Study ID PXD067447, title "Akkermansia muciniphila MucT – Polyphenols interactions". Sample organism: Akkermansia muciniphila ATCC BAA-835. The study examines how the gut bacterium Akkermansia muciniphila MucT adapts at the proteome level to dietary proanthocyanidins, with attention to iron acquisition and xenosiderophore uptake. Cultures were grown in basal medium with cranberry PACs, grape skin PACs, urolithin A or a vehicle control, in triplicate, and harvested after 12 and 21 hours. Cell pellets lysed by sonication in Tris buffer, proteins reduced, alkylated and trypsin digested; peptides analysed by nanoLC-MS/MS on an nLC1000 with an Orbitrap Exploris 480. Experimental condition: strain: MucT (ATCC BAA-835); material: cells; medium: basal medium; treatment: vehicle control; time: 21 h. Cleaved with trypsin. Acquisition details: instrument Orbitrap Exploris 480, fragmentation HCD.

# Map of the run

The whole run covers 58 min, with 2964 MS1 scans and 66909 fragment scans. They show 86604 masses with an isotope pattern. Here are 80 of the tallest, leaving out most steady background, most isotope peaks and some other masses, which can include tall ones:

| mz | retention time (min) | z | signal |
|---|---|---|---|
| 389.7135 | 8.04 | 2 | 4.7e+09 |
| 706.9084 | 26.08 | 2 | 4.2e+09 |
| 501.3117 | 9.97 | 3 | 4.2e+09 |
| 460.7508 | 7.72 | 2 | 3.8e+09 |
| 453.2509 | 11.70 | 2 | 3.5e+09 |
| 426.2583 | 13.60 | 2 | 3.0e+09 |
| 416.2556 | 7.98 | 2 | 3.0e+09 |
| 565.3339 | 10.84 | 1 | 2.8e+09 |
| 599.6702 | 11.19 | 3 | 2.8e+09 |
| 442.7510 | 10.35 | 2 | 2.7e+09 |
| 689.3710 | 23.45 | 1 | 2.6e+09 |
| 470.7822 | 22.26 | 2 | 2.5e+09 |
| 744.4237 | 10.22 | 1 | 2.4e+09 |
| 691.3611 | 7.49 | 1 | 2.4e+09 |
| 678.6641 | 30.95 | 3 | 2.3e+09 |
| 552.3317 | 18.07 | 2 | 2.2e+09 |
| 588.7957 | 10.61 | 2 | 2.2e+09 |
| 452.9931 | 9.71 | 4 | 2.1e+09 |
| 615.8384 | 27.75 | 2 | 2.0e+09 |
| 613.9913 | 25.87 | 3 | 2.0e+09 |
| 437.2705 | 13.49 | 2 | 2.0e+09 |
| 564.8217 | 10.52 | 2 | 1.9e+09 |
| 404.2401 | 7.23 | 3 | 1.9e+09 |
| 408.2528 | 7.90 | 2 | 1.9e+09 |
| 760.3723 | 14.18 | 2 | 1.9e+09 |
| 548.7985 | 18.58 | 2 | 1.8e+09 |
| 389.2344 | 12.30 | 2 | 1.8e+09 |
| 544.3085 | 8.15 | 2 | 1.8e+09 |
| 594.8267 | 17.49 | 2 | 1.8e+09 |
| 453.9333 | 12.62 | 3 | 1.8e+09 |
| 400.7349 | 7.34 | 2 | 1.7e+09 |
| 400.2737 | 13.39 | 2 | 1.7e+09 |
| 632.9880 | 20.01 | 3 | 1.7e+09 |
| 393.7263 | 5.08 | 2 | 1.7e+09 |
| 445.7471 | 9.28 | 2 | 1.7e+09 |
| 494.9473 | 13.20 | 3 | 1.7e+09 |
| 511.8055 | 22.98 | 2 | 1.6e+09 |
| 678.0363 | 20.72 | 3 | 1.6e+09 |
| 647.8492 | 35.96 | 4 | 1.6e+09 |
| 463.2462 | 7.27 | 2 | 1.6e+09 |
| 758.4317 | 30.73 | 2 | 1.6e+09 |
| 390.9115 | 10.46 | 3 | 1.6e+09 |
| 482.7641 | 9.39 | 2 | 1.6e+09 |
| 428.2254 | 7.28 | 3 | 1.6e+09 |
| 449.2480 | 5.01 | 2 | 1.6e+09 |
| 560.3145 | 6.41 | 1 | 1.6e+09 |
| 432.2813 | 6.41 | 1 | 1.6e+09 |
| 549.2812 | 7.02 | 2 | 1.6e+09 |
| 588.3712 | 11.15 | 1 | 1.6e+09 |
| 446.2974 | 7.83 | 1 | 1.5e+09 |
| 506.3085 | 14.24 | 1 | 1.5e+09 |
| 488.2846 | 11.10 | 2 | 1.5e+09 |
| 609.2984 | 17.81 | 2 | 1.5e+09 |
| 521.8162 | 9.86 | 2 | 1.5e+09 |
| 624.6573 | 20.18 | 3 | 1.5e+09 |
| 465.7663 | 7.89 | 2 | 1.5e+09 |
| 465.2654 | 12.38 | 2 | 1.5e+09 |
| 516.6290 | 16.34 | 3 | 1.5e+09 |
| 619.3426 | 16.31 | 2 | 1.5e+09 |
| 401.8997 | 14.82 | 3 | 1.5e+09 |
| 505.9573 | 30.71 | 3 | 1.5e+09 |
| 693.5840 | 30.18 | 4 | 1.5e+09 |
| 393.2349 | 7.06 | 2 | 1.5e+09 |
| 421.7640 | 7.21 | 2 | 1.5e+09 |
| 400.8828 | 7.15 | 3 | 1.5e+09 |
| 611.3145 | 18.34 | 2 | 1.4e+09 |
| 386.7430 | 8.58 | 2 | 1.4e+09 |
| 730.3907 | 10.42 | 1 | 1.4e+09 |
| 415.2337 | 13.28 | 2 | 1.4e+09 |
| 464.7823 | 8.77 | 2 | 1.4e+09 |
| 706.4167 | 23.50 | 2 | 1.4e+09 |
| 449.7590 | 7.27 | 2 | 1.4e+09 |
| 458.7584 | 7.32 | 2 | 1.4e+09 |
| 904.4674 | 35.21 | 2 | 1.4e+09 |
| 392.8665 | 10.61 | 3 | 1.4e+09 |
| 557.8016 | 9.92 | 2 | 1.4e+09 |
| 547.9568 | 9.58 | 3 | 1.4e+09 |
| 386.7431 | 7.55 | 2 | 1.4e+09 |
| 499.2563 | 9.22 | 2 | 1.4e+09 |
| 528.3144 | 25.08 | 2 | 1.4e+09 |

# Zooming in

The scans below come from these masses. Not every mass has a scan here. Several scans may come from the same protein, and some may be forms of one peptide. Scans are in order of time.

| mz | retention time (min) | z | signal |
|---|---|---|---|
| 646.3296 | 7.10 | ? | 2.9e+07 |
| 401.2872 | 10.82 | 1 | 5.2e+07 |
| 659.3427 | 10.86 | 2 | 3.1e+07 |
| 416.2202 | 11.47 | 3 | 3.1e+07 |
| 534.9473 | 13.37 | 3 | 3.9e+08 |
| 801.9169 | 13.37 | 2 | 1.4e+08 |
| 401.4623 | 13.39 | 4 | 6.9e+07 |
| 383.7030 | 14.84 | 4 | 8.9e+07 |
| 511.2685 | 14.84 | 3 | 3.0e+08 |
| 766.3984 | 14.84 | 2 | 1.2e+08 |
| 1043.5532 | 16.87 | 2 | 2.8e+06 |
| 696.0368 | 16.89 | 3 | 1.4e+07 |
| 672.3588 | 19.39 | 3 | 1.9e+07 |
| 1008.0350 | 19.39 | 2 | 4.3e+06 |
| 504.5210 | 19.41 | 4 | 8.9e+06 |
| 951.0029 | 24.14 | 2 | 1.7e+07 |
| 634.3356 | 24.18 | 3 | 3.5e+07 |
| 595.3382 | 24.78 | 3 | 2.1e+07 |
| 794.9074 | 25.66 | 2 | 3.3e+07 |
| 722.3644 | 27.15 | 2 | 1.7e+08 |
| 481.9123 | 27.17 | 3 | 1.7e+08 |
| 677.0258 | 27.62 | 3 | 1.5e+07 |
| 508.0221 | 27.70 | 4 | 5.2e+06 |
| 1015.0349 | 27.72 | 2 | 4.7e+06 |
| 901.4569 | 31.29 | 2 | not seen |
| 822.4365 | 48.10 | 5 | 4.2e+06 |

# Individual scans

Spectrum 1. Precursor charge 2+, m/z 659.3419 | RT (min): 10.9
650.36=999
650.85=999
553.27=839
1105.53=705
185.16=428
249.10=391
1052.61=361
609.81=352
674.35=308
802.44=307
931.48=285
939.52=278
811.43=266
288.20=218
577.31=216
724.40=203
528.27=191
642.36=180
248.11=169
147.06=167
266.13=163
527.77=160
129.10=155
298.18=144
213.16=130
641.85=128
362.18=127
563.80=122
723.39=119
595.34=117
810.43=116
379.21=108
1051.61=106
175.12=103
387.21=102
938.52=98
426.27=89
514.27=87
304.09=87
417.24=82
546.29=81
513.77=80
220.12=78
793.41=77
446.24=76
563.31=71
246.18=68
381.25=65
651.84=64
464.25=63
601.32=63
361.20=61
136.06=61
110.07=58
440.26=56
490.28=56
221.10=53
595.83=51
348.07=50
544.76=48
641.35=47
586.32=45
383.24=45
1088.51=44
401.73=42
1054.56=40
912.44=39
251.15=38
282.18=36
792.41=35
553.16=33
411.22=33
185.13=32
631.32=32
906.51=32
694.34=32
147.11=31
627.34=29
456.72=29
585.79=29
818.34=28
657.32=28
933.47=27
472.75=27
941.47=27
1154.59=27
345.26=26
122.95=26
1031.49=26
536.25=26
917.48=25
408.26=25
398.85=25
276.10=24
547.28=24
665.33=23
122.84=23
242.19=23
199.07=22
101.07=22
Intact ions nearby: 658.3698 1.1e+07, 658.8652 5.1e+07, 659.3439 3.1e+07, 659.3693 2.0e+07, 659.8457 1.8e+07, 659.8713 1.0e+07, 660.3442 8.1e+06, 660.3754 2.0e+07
Peaks accounted for: y1+ 175.12 | y2+ 288.20 | y3+ 417.24 | y4+ 546.29 | y5+ 674.35 | y6+ 802.44 | y6++ 401.73 | y7+ 931.48 | y8+ 1105.53 | y8++ 553.27 | y9++ 609.81 | b2+ 213.16 | b3+ 387.21 | y5-NH3+ 657.32 | y8-NH3+ 1088.51 | y8-NH3++ 544.76 | a2+ 185.16 | immonium Q 101.07
First choice: VIC(+71.04)EKQEELR (tentative, 45%) / VLC(+71.04)EKQEELR (tentative, 45%)

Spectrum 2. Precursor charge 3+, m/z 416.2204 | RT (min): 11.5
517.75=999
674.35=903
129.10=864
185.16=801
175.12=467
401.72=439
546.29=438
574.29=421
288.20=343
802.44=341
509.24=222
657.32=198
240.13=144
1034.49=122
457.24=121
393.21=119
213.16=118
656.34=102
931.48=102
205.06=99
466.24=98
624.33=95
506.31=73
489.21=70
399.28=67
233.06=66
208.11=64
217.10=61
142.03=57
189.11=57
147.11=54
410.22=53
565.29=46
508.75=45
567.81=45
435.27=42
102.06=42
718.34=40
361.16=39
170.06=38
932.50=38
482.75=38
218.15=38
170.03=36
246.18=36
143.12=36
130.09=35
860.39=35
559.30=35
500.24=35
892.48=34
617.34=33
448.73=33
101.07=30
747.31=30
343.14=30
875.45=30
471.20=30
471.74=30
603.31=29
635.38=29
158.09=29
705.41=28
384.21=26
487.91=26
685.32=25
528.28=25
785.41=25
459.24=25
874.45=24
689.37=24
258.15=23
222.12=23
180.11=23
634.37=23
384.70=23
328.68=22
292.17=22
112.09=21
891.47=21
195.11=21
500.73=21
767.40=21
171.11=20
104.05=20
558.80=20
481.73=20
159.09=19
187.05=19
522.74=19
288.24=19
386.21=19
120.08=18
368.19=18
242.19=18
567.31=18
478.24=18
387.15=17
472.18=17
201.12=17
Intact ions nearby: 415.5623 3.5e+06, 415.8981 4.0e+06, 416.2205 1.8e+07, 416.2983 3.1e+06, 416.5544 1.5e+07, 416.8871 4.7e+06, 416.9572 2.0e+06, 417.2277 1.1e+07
Peaks accounted for: y1+ 175.12 | y2+ 288.20 | y4+ 546.29 | y5+ 674.35 | y6+ 802.44 | y6++ 401.72 | y7+ 931.48 | y7++ 466.24 | y8+ 1034.49 | y8++ 517.75 | y9++ 574.29 | b2+ 213.16 | y1-NH3+ 158.09 | y5-H2O+ 656.34 | y5-NH3+ 657.32 | y6-NH3+ 785.41 | y6-NH3++ 393.21 | y7-H2O++ 457.24 | y8-H2O++ 508.75 | y8-NH3++ 509.24 | y9-H2O++ 565.29 | a2+ 185.16 | internal IC-CO 189.11 | internal CE-CO 205.06 | internal IC 217.10 | internal CE 233.06 | internal EK-H2O 240.13 | internal EK 258.15 | internal CEK-H2O 343.14 | internal CEK 361.16 | internal QEE 387.15 | internal CEKQ 489.21 | internal QEEL 500.24 | immonium Q 101.07 | immonium E 102.06 | immonium R-NH3 112.09
First choice: VICEKQEELR (tentative, 50%) / VLCEKQEELR (tentative, 50%)

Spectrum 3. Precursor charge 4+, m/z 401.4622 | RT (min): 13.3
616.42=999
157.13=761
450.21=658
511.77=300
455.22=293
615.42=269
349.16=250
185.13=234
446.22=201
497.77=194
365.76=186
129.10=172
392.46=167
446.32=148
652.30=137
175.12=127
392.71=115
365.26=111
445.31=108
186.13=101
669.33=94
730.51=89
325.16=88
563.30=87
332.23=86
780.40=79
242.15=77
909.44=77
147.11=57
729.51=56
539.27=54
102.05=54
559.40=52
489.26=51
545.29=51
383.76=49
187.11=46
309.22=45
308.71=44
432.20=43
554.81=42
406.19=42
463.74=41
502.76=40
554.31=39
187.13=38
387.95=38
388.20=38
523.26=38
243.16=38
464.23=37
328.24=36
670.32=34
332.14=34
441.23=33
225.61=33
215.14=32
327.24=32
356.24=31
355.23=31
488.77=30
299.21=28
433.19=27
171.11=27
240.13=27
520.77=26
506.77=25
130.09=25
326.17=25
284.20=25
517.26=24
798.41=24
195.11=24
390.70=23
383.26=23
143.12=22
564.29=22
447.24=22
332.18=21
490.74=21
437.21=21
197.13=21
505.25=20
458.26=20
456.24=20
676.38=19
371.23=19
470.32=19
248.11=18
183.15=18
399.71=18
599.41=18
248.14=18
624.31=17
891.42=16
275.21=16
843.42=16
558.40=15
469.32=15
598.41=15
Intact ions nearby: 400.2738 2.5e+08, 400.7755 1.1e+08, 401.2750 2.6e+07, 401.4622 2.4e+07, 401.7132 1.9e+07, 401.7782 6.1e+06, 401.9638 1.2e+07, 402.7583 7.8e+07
Peaks accounted for: y1+ 175.12 | y2+ 349.16 | y3+ 450.21 | y3++ 225.61 | y4+ 563.30 | y5+ 676.38 | b6+ 670.32 | b7+ 798.41 | b7++ 399.71 | b8++ 464.23 | b9++ 520.77 | y2-NH3+ 332.14 | y3-H2O+ 432.20 | y3-NH3+ 433.19 | y4-H2O+ 545.29 | y7-H2O++ 458.26 | b3-H2O+ 325.16 | b5-H2O+ 523.26 | b6-H2O+ 652.30 | b7-H2O+ 780.40 | b7-H2O++ 390.70 | b8-H2O+ 909.44 | b8-H2O++ 455.22 | b9-H2O++ 511.77 | a1+ 102.05 | internal KEI 371.23
First choice: EGRPTEKEILTC(+71.04)R (fairly confident, 90%)

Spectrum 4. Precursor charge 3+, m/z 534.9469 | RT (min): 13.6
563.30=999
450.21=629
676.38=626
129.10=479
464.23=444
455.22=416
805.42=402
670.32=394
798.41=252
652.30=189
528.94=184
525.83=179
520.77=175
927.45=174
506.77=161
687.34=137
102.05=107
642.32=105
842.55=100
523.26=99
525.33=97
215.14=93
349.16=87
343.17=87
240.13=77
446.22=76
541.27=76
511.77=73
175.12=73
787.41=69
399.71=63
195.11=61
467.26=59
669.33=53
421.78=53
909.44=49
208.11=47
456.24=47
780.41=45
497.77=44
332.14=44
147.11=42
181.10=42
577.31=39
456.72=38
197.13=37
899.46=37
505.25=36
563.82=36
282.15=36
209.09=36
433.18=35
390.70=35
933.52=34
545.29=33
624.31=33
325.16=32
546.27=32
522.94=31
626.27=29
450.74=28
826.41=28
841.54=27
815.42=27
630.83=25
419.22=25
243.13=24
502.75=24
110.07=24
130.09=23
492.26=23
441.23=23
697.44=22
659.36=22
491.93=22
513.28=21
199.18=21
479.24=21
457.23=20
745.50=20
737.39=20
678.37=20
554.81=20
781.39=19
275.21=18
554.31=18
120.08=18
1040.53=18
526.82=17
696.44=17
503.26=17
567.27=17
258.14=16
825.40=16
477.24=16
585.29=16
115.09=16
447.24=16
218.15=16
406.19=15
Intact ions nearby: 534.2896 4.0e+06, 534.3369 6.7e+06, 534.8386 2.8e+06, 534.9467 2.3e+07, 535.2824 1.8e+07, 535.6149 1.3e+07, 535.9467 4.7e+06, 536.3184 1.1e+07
Same neutral mass as scan 3, at another charge and at about the same time. Shared peaks include scan 3's b7++, b8++, b9++, y1+, y2+, y3+, y4+ and y5+.
Peaks accounted for: y1+ 175.12 | y2+ 349.16 | y3+ 450.21 | y4+ 563.30 | y4++ 282.15 | y5+ 676.38 | y6+ 805.42 | y7+ 933.52 | y7++ 467.26 | y10++ 630.83 | y12++ 737.39 | y12+++ 491.93 | b3+ 343.17 | b5+ 541.27 | b6+ 670.32 | b7+ 798.41 | b7++ 399.71 | b8+ 927.45 | b8++ 464.23 | b9+ 1040.53 | b9++ 520.77 | b10++ 577.31 | y2-NH3+ 332.14 | y3-NH3+ 433.18 | y4-H2O+ 545.29 | y4-NH3+ 546.27 | y6-H2O+ 787.41 | b3-H2O+ 325.16 | b5-H2O+ 523.26 | b6-H2O+ 652.30 | b7-H2O+ 780.41 | b7-H2O++ 390.70 | b8-H2O+ 909.44 | b8-H2O++ 455.22 | b9-H2O++ 511.77 | a1+ 102.05 | a5+ 513.28 | a6+ 642.32 | a8+ 899.46 | p-H2O+++ 528.94 | internal LT-H2O 197.13 | internal LT 215.14 | internal EK-H2O 240.13 | internal EI 243.13 | internal EK 258.14 | internal PTEK 456.24 | internal PTEKE 585.29 | y12+++ isotope 492.26
First choice: EGRPTEKEILTC(+71.04)R (fairly confident, 90%)

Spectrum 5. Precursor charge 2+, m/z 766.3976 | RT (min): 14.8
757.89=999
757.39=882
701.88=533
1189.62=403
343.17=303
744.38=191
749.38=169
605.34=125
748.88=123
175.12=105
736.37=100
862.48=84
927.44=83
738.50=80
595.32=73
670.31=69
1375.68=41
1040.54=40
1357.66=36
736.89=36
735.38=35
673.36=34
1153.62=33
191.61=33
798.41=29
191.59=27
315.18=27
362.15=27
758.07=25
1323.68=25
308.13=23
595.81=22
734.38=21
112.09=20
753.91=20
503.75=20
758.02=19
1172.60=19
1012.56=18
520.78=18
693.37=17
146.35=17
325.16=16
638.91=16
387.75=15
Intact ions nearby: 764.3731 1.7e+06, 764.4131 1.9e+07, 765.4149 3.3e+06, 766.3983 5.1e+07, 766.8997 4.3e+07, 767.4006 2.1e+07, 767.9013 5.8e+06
Relative to scan 4, this peptide measures about 71.04 Da lighter. Shared peaks include scan 4's b3+, b6+, b7+, b8+, b9+, b9++ and y1+. Shifted by that mass, divided by the ion's charge: that scan's y5+ to 605.34, y6+ to 734.38, y7+ to 862.48, y10++ to 595.32, y12++ to 701.88.
Peaks accounted for: y1+ 175.12 | y5+ 605.34 | y6+ 734.38 | y7+ 862.48 | y10+ 1189.62 | y10++ 595.32 | y11++ 673.36 | y12++ 701.88 | b3+ 343.17 | b6+ 670.31 | b7+ 798.41 | b8+ 927.44 | b9+ 1040.54 | b9++ 520.78 | b10+ 1153.62 | b12+ 1357.66 | y3-NH3+ 362.15 | y10-NH3+ 1172.60 | y12-NH3++ 693.37 | b3-H2O+ 325.16 | a3+ 315.18 | p-H2O++ 757.39 | p-NH3++ 757.89 | immonium R-NH3 112.09
First choice: EGRPTEKEILTCR (confident, 99%)

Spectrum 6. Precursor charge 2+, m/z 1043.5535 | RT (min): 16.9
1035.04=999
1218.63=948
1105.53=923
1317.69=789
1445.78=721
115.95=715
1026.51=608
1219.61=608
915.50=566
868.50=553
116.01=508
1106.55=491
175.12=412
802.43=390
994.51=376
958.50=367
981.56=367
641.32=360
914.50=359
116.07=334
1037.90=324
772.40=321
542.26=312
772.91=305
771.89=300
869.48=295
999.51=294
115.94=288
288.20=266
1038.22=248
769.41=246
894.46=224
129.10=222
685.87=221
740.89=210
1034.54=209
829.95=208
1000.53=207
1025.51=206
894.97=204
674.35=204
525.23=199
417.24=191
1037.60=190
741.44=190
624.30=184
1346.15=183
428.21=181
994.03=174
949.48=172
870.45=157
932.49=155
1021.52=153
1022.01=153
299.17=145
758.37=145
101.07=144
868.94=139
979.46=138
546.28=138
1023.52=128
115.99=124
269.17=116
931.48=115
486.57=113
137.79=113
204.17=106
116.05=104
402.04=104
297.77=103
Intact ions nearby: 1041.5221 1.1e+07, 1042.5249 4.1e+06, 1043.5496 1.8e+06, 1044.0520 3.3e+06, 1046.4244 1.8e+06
Peaks accounted for: y1+ 175.12 | y2+ 288.20 | y3+ 417.24 | y4+ 546.28 | y5+ 674.35 | y6+ 802.43 | y7+ 931.48 | y8+ 1105.53 | y9+ 1218.63 | y10+ 1317.69 | y11+ 1445.78 | y12++ 772.91 | y13++ 829.95 | y14++ 894.46 | y15++ 958.50 | y16++ 994.03 | b3+ 299.17 | b4+ 428.21 | b5+ 542.26 | b6+ 641.32 | b7+ 769.41 | b8+ 868.50 | b9+ 981.56 | y15-H2O++ 949.48 | b5-NH3+ 525.23 | b6-NH3+ 624.30 | p-H2O++ 1034.54 | p-NH3++ 1035.04 | immonium Q 101.07
First choice: VAQENVKVIC(+71.04)EKQEELR (fairly confident, 90%)

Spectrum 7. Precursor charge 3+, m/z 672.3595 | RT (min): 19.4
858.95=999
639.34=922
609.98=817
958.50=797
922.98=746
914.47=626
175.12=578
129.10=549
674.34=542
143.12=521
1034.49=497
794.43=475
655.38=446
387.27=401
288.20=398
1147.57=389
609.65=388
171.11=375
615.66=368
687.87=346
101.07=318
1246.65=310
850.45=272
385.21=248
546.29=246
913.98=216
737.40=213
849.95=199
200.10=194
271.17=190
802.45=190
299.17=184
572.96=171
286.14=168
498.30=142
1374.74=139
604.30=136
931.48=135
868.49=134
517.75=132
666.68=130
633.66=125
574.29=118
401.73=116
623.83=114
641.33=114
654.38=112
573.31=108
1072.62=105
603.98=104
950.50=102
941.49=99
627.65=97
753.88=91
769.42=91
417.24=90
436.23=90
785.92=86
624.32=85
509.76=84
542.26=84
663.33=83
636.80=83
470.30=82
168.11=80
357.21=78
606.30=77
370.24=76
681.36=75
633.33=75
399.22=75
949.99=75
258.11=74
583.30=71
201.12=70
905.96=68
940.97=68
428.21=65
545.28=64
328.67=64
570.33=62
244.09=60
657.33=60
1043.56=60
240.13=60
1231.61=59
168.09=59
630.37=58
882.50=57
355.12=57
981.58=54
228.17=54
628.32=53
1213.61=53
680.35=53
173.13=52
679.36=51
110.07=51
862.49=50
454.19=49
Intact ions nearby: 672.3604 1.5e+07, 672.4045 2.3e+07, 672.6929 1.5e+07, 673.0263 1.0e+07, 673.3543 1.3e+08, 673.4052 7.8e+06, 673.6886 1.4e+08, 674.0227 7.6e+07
Compared with scan 6, the neutral mass is about 71.04 Da lighter. Recurring here: scan 6's b9+, y1+, y2+, y3+, y4+, y5+, y6+ and y7+. Shifted by that mass, divided by the ion's charge: that scan's y8+ to 1034.49, y9+ to 1147.57, y10+ to 1246.65, y11+ to 1374.74, y12++ to 737.40.
Peaks accounted for: y1+ 175.12 | y2+ 288.20 | y3+ 417.24 | y4+ 546.29 | y5+ 674.34 | y6+ 802.45 | y6++ 401.73 | y7+ 931.48 | y8+ 1034.49 | y8++ 517.75 | y9+ 1147.57 | y9++ 574.29 | y10+ 1246.65 | y10++ 623.83 | y11+ 1374.74 | y11++ 687.87 | y12++ 737.40 | y13++ 794.43 | y14++ 858.95 | y15++ 922.98 | y15+++ 615.66 | y16++ 958.50 | y16+++ 639.34 | b2+ 171.11 | b3+ 299.17 | b4+ 428.21 | b5+ 542.26 | b6+ 641.33 | b7+ 769.42 | b8+ 868.49 | b9+ 981.58 | b11+ 1213.61 | y5-NH3+ 657.33 | y5-H2O++ 328.67 | y7-NH3+ 914.47 | y11-NH3++ 679.36 | y13-NH3++ 785.92 | y14-H2O++ 849.95 | y14-NH3++ 850.45 | y15-H2O++ 913.98 | y16-NH3++ 949.99 | a2+ 143.12 | a3+ 271.17 | p-NH3+++ 666.68 | internal AQ 200.10 | internal VK 228.17 | internal EN 244.09 | internal QE 258.11 | immonium Q 101.07
First choice: VAQENVKVICEKQEELR (confident, 99%)

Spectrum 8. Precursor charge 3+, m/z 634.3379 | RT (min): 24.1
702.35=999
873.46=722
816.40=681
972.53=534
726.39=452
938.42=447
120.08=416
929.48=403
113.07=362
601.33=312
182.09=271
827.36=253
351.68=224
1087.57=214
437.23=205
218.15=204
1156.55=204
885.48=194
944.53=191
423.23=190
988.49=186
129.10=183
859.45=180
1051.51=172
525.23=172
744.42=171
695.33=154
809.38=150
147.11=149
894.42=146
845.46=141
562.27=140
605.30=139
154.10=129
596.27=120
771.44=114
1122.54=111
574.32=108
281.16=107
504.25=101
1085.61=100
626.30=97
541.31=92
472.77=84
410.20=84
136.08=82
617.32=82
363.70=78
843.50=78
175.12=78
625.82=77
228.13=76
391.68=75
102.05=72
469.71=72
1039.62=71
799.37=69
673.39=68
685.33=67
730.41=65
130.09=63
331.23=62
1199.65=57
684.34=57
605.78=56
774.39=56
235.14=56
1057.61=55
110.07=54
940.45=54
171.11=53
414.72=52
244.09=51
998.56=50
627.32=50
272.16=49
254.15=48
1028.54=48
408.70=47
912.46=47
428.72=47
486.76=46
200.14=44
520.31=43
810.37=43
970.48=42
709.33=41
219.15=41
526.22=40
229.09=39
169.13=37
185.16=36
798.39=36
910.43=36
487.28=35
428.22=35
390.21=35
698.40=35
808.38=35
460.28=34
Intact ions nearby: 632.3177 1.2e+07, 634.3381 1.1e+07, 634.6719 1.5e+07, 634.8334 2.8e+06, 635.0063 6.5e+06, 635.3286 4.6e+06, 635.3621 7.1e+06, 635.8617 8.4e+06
Peaks accounted for: y1+ 175.12 | y3+ 390.21 | y4+ 504.25 | y5+ 605.30 | y6+ 702.35 | y6++ 351.68 | y7+ 816.40 | y7++ 408.70 | y8+ 929.48 | y9+ 1028.54 | b5+ 541.31 | b7+ 726.39 | b7++ 363.70 | b8+ 873.46 | b8++ 437.23 | b9+ 972.53 | b9++ 486.76 | b10+ 1085.61 | b11+ 1199.65 | y6-H2O+ 684.34 | y6-NH3+ 685.33 | y7-H2O+ 798.39 | y7-NH3+ 799.37 | y8-NH3+ 912.46 | b8-NH3++ 428.72 | a2+ 129.10 | a7+ 698.40 | a8+ 845.46 | a9+ 944.53 | a10+ 1057.61 | internal IN-CO 200.14 | internal IN 228.13 | immonium F 120.08
First choice: VGRIDGQFVINPTNSQR (confident, 99%)

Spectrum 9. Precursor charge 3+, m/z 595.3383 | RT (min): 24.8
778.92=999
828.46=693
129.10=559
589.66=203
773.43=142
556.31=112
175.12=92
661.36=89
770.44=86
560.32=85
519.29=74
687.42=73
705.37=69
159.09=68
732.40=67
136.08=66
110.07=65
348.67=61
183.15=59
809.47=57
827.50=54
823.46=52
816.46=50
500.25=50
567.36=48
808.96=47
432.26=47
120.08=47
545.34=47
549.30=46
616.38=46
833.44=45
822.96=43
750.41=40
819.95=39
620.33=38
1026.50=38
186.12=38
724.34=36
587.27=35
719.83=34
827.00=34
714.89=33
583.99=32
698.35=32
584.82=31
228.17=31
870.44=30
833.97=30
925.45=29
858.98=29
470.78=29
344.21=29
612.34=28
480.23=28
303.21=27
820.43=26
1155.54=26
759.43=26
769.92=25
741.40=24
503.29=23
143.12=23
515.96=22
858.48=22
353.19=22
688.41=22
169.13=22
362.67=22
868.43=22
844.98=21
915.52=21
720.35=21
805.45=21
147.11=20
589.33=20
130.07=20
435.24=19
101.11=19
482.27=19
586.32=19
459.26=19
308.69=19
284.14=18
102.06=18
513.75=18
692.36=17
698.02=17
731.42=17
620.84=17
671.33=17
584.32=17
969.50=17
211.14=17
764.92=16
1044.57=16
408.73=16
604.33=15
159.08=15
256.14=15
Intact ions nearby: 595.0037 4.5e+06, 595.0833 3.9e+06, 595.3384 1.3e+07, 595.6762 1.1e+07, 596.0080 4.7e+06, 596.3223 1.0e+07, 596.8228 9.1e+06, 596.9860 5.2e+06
Peaks accounted for: y1+ 175.12 | y3+ 432.26 | y4+ 545.34 | y5+ 616.38 | y5++ 308.69 | y6+ 687.42 | y6++ 344.21 | y7+ 816.46 | y7++ 408.73 | y8+ 915.52 | y9+ 1044.57 | y12++ 714.89 | y13++ 750.41 | y14++ 778.92 | y15++ 828.46 | b2+ 228.17 | b8++ 435.24 | b10++ 549.30 | b11++ 584.82 | b12++ 620.33 | b15++ 805.45 | y13-H2O++ 741.40 | y14-H2O++ 769.92 | y15-NH3++ 819.95 | b2-NH3+ 211.14 | a1+ 101.11 | p-H2O+++ 589.33 | p-NH3+++ 589.66 | internal RDEV 500.25 | immonium E 102.06
First choice: KVGALRDEVEAAIKER (confident, 98%)
Likely also present: TGKPVEKLSPWETGYWSEKR/4 at m/z 595.31, with b2+ 159.08 | y2+ 303.21 | y4+ 519.29 | b6+ 612.34 | y5+ 705.37 | y6+ 868.43 | y7+ 925.45 | y8+ 1026.50 | y9+ 1155.54

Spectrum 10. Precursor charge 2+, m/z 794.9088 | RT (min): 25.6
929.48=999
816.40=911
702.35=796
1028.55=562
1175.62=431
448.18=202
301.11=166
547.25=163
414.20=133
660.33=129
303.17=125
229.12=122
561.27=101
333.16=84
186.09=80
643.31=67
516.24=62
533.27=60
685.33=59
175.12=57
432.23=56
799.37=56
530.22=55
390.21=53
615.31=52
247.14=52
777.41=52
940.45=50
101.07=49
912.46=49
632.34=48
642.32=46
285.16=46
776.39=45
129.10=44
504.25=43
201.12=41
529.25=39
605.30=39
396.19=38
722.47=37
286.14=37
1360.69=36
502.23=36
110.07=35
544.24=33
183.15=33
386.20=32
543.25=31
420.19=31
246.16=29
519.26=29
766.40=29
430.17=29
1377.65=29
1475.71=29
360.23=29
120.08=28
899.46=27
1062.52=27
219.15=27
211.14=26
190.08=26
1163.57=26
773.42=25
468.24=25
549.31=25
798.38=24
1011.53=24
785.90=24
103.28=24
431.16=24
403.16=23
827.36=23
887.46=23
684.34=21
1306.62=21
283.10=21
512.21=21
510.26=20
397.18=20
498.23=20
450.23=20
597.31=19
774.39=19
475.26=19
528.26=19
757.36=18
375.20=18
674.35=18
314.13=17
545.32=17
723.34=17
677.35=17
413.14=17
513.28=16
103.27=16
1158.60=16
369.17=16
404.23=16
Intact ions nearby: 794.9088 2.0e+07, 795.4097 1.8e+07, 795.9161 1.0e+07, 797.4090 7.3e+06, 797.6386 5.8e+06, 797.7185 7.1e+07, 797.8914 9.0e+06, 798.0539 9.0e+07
Compared with scan 8, this peptide measures about 312.19 Da lighter. Recurring here: that scan's y1+, y3+, y4+, y5+, y6+, y7+, y8+ and y9+. Shifted by that mass: that scan's b5+ to 229.12 (b2+ here), b7+ to 414.20 (b4+ here), b8+ to 561.27 (b5+ here), b9+ to 660.33 (b6+ here), b10+ to 773.42 (b7+ here).
Peaks accounted for: y1+ 175.12 | y3+ 390.21 | y4+ 504.25 | y5+ 605.30 | y6+ 702.35 | y7+ 816.40 | y8+ 929.48 | y9+ 1028.55 | y10+ 1175.62 | y12+ 1360.69 | y13+ 1475.71 | b2+ 229.12 | b3+ 286.14 | b4+ 414.20 | b5+ 561.27 | b6+ 660.33 | b7+ 773.42 | b8+ 887.46 | y6-H2O+ 684.34 | y6-NH3+ 685.33 | y7-H2O+ 798.38 | y7-NH3+ 799.37 | y8-NH3+ 912.46 | y9-NH3+ 1011.53 | y10-NH3+ 1158.60 | b4-H2O+ 396.19 | b4-NH3+ 397.18 | b5-H2O+ 543.25 | b5-NH3+ 544.24 | b6-H2O+ 642.32 | a2+ 201.12 | a4+ 386.20 | a5+ 533.27 | a6+ 632.34 | p-H2O++ 785.90 | internal GQ 186.09 | internal FV-CO 219.15 | internal FV 247.14 | internal DGQ 301.11 | internal GQF 333.16 | internal FVI 360.23 | internal QFV 375.20 | internal GQFV 432.23 | internal DGQF 448.18 | immonium Q 101.07 | immonium F 120.08
First choice: IDGQFVINPTNSQR (confident, 99%)

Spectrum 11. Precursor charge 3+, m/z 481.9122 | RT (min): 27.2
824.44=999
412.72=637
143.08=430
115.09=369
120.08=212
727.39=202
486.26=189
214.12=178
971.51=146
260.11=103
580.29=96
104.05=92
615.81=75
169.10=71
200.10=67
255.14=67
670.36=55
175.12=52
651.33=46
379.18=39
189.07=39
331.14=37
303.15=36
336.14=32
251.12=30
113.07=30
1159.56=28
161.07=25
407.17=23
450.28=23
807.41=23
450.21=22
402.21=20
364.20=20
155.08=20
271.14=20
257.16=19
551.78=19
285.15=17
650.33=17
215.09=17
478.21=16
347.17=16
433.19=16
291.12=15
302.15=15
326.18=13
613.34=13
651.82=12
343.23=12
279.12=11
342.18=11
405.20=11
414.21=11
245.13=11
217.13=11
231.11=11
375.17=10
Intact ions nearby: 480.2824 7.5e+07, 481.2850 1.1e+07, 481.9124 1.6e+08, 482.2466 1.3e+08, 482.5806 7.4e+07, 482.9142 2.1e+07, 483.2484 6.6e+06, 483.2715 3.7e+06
Peaks accounted for: y1+ 175.12 | y3+ 450.28 | y4+ 613.34 | y5+ 670.36 | y6+ 727.39 | y6++ 364.20 | y7+ 824.44 | y7++ 412.72 | y8+ 971.51 | y8++ 486.26 | y9++ 551.78 | y10+ 1159.56 | y10++ 580.29 | y11++ 615.81 | y12++ 651.33 | b2+ 143.08 | b3+ 214.12 | b4+ 285.15 | b5+ 342.18 | y3-NH3++ 217.13 | y7-NH3+ 807.41 | a2+ 115.09 | a4+ 257.16 | internal PG 155.08 | internal GM-CO 161.07 | internal GM 189.07 | internal AAG 200.10 | internal FP 245.13 | internal AGM 260.11 | internal AAAG 271.14 | internal FPG 302.15 | internal AAGM 331.14 | internal GMF 336.14 | internal PGGY 375.17 | internal AGMF 407.17 | internal GMFP 433.19 | internal PGGYFK 650.33 | immonium M 104.05 | immonium F 120.08
First choice: AAAAGMFPGGYFKR (confident, 99%)

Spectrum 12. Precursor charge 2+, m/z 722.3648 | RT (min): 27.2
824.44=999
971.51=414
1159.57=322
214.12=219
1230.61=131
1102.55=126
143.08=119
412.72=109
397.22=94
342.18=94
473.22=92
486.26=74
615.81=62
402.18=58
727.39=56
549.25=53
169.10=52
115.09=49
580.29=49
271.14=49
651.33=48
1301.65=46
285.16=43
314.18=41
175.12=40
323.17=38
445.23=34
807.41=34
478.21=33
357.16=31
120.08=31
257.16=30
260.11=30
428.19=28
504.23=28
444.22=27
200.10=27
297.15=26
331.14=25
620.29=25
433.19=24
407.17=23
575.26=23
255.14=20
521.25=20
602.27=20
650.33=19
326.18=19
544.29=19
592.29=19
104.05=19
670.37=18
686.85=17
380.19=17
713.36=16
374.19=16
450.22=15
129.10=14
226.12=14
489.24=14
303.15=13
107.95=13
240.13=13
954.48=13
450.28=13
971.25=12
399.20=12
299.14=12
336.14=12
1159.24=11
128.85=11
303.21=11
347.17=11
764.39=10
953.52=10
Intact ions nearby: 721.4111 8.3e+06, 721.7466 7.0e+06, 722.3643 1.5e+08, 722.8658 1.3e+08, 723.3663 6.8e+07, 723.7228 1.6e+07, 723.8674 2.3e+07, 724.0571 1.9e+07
Same neutral mass as scan 11, in a different charge state and at about the same time. Recurring here: that scan's y7+, y7++, y8+, y8++, y10+, y10++, y11++ and y12++.
Peaks accounted for: y1+ 175.12 | y2+ 303.21 | y3+ 450.28 | y5+ 670.37 | y6+ 727.39 | y7+ 824.44 | y7++ 412.72 | y8+ 971.51 | y8++ 486.26 | y9+ 1102.55 | y10+ 1159.57 | y10++ 580.29 | y11+ 1230.61 | y11++ 615.81 | y12+ 1301.65 | y12++ 651.33 | y13++ 686.85 | b2+ 143.08 | b3+ 214.12 | b4+ 285.16 | b5+ 342.18 | b6+ 473.22 | b7+ 620.29 | y7-NH3+ 807.41 | y8-NH3+ 954.48 | b7-H2O+ 602.27 | a2+ 115.09 | a4+ 257.16 | a5+ 314.18 | a6+ 445.23 | a7+ 592.29 | p-H2O++ 713.36 | internal AAG 200.10 | internal AGM 260.11 | internal AAAG 271.14 | internal AAGM 331.14 | internal GMF 336.14 | internal AGMF 407.17 | internal GMFP 433.19 | internal PGGYFK 650.33 | immonium M 104.05 | immonium F 120.08
First choice: AAAAGMFPGGYFKR (confident, 99%)

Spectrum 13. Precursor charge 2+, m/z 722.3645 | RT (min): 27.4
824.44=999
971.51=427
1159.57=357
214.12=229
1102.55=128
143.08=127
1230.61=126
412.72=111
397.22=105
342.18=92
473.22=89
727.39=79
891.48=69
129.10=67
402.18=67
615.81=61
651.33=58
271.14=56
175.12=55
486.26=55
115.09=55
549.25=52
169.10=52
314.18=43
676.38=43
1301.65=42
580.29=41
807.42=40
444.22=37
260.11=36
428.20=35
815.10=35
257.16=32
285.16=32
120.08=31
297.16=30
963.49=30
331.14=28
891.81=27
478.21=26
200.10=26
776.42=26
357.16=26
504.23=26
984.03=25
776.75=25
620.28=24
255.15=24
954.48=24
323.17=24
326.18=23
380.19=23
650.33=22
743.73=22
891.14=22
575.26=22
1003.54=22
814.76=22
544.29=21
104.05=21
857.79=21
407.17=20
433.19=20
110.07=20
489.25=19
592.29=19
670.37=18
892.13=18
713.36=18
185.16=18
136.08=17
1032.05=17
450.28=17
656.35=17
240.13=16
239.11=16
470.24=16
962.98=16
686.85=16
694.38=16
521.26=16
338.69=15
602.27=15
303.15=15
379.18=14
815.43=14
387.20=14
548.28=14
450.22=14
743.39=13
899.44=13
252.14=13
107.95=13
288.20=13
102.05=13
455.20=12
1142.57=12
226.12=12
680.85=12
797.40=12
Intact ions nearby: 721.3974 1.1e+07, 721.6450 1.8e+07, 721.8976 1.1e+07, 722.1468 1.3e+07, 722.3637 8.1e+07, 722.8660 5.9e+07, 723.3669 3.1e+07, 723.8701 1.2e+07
The same neutral mass as scan 11, at another charge and at about the same time. Recurring here: scan 11's y7+, y7++, y8+, y8++, y10+, y10++, y11++ and y12++.
Peaks accounted for: y1+ 175.12 | y3+ 450.28 | y5+ 670.37 | y6+ 727.39 | y7+ 824.44 | y7++ 412.72 | y8+ 971.51 | y8++ 486.26 | y9+ 1102.55 | y10+ 1159.57 | y10++ 580.29 | y11+ 1230.61 | y11++ 615.81 | y12+ 1301.65 | y12++ 651.33 | y13++ 686.85 | b2+ 143.08 | b3+ 214.12 | b4+ 285.16 | b5+ 342.18 | b6+ 473.22 | b7+ 620.28 | y7-NH3+ 807.42 | y8-NH3+ 954.48 | b6-H2O+ 455.20 | b7-H2O+ 602.27 | a2+ 115.09 | a4+ 257.16 | a5+ 314.18 | a7+ 592.29 | p-H2O++ 713.36 | internal AAG 200.10 | internal AGM 260.11 | internal AAAG 271.14 | internal AAGM 331.14 | internal AGMF 407.17 | internal GMFP 433.19 | internal PGGYFK 650.33 | immonium M 104.05 | immonium F 120.08 | immonium Y 136.08
First choice: AAAAGMFPGGYFKR (confident, 99%)

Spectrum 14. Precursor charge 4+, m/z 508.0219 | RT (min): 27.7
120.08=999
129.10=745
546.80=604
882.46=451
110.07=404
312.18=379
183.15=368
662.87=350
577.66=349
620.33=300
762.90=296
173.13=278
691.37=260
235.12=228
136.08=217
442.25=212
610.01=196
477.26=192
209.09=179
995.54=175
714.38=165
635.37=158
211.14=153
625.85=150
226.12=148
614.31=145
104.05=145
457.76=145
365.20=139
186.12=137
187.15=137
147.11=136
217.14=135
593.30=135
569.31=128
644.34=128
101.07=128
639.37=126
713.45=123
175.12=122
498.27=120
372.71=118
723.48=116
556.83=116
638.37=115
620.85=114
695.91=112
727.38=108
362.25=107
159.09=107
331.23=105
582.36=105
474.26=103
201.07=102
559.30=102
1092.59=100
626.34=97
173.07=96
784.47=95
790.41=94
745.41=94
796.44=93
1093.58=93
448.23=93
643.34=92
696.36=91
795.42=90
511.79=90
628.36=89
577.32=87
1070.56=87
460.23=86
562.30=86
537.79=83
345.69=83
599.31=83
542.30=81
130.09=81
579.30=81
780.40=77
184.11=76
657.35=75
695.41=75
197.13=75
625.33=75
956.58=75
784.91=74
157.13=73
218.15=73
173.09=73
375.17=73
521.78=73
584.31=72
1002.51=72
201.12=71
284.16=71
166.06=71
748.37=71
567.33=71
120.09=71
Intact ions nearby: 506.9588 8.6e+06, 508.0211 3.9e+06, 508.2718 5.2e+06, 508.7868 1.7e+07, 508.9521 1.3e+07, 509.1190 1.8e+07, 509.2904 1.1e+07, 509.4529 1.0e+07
Peaks accounted for: y1+ 147.11 | y4++ 284.16 | y5+ 696.36 | y6+ 795.42 | y7+ 882.46 | y8+ 995.54 | y8++ 498.27 | y9+ 1092.59 | y9++ 546.80 | y10++ 620.33 | b5+ 542.30 | b6+ 643.34 | b7+ 790.41 | y1-H2O+ 129.10 | y1-NH3+ 130.09 | y9-H2O++ 537.79 | b2-NH3+ 211.14 | b6-H2O+ 625.33 | b8-H2O++ 460.23 | immonium Q 101.07 | immonium F 120.08 | immonium Y 136.08
First choice: VKEGQTFFPLSVEYKEK (confident, 99%)

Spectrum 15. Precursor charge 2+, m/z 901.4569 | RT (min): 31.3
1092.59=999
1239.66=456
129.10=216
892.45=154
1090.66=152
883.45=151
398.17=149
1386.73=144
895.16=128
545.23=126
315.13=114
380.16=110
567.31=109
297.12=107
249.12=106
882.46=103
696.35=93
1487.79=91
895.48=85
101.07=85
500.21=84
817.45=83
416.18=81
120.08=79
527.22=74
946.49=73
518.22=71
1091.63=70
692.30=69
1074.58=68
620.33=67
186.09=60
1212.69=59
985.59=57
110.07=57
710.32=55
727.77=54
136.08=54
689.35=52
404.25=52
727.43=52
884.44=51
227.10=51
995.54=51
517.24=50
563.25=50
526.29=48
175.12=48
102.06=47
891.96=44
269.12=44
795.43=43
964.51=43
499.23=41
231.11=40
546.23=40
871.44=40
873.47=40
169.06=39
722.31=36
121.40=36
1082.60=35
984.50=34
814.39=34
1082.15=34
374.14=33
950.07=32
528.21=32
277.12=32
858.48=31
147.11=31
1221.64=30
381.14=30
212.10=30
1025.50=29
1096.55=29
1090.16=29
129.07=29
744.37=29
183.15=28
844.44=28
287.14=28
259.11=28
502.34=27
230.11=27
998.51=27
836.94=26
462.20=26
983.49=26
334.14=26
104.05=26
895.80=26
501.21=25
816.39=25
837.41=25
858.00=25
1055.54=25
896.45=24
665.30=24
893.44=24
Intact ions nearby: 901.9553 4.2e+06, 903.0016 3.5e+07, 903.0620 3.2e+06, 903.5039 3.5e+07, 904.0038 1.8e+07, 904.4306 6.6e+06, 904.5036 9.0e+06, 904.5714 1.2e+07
Compared with scan 14, the neutral mass is about 227.16 Da lighter. The peaks in common include that scan's y1+, y5+, y6+, y7+, y8+, y9+ and y10++. Shifted by that mass: that scan's b6+ to 416.18 (b4+ here), b7+ to 563.25 (b5+ here).
Peaks accounted for: y1+ 147.11 | y3+ 404.25 | y4+ 567.31 | y5+ 696.35 | y6+ 795.43 | y7+ 882.46 | y8+ 995.54 | y9+ 1092.59 | y10+ 1239.66 | y10++ 620.33 | y11+ 1386.73 | y12+ 1487.79 | y14++ 836.94 | b3+ 315.13 | b4+ 416.18 | b5+ 563.25 | b6+ 710.32 | y1-H2O+ 129.10 | y9-H2O+ 1074.58 | b2-H2O+ 169.06 | b3-H2O+ 297.12 | b4-H2O+ 398.17 | b5-H2O+ 545.23 | b6-H2O+ 692.30 | a1+ 102.06 | a3+ 287.14 | p-H2O++ 892.45 | internal GQ 186.09 | internal QT-H2O 212.10 | internal QT 230.11 | internal TF-H2O 231.11 | internal TF 249.12 | internal PLSVE 526.29 | internal PLSVEY 689.35 | immonium Q 101.07 | immonium F 120.08 | immonium Y 136.08
First choice: EGQTFFPLSVEYKEK (confident, 99%)

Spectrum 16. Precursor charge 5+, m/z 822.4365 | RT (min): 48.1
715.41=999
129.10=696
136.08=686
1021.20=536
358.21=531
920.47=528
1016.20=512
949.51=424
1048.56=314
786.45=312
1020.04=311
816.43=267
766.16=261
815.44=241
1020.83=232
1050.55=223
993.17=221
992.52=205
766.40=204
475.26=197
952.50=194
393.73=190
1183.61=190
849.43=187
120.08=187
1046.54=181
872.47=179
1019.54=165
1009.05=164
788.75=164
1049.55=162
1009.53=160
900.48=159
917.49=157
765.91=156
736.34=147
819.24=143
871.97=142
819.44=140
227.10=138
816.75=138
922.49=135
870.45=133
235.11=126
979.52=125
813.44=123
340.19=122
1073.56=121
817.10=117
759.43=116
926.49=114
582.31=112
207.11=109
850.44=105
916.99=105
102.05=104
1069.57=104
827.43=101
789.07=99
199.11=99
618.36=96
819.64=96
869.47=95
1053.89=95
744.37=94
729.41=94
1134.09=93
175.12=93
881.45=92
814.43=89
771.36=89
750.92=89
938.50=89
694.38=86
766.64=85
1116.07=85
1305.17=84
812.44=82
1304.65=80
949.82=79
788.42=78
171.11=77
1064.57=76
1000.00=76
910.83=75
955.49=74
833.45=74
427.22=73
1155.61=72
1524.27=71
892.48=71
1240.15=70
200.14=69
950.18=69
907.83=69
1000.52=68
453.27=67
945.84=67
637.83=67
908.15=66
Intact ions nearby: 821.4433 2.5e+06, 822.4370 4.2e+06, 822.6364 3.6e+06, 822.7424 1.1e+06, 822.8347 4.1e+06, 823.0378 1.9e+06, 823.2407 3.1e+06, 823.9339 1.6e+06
Peaks accounted for: y1+ 175.12 | y5+ 618.36 | y6+ 715.41 | y6++ 358.21 | y7+ 786.45 | y7++ 393.73 | y8+ 949.51 | y8++ 475.26 | y16++ 916.99 | y17++ 952.50 | y18++ 1009.05 | y19++ 1073.56 | y21++ 1183.61 | y22++ 1240.15 | y23++ 1304.65 | b6+ 736.34 | b7+ 849.43 | b8+ 920.47 | b9+ 1048.56 | b11++ 637.83 | b12++ 694.38 | b13++ 750.92 | b14++ 815.44 | b15++ 871.97 | b16++ 900.48 | b18++ 1046.54 | b22+++ 816.75 | b26+++ 992.52 | b27+++ 1016.20 | b28+++ 1053.89 | y18-NH3++ 1000.52 | y19-H2O++ 1064.57 | a8+ 892.48 | internal IG 171.11 | internal PE-CO 199.11 | internal AK 200.14 | internal AY-CO 207.11 | internal PE 227.10 | internal AY 235.11 | internal PEL 340.19 | internal PELL 453.27 | internal PELLE 582.31 | immonium E 102.05 | immonium Y 136.08 | b15++ isotope 872.47 | y16++ isotope 917.49
First choice: RAYELCLAKPELLEIGYEIAGDRIEEAIYAPSKVER (confident, 99%)

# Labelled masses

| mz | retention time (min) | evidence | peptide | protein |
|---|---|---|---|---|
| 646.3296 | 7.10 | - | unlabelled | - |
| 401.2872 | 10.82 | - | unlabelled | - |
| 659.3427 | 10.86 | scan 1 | VIC(+71.04)EKQEELR (I or L uncertain) | pnp |
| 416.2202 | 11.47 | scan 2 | VICEKQEELR (I or L uncertain) | pnp |
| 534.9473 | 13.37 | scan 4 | EGRPTEKEILTC(+71.04)R | pnp |
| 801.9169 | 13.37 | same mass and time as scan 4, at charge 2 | EGRPTEKEILTC(+71.04)R | pnp |
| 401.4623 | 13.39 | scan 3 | EGRPTEKEILTC(+71.04)R | pnp |
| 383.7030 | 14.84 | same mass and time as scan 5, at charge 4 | EGRPTEKEILTCR | pnp |
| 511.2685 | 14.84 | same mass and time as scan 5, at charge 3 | EGRPTEKEILTCR | pnp |
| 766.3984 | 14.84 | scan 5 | EGRPTEKEILTCR | pnp |
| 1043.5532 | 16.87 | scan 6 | VAQENVKVIC(+71.04)EKQEELR | pnp |
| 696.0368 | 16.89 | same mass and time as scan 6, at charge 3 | VAQENVKVIC(+71.04)EKQEELR | pnp |
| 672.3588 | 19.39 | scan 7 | VAQENVKVICEKQEELR | pnp |
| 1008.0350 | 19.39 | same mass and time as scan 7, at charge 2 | VAQENVKVICEKQEELR | pnp |
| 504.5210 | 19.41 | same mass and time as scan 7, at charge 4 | VAQENVKVICEKQEELR | pnp |
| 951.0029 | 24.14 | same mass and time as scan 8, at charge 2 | VGRIDGQFVINPTNSQR | pnp |
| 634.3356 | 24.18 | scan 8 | VGRIDGQFVINPTNSQR | pnp |
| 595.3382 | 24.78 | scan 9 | KVGALRDEVEAAIKER | pnp |
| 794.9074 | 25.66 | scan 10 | IDGQFVINPTNSQR | pnp |
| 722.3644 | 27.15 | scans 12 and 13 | AAAAGMFPGGYFKR | pnp |
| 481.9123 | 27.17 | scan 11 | AAAAGMFPGGYFKR | pnp |
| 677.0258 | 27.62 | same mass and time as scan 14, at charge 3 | VKEGQTFFPLSVEYKEK | pnp |
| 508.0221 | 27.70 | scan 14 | VKEGQTFFPLSVEYKEK | pnp |
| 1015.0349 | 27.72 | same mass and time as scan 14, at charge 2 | VKEGQTFFPLSVEYKEK | pnp |
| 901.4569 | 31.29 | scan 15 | EGQTFFPLSVEYKEK | pnp |
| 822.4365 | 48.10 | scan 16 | RAYELCLAKPELLEIGYEIAGDRIEEAIYAPSKVER | pnp |

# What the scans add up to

- Scans 1, 2, 3, 4, 5, 6, 7, 8, 9, 10, 11, 12, 13, 14, 15 and 16: 10 peptides of Polyribonucleotide nucleotidyltransferase (pnp, B2UNA9). These scans cover residues 49-92, 153-169, 206-222, 230-265 and 268-283 of its 714 residues.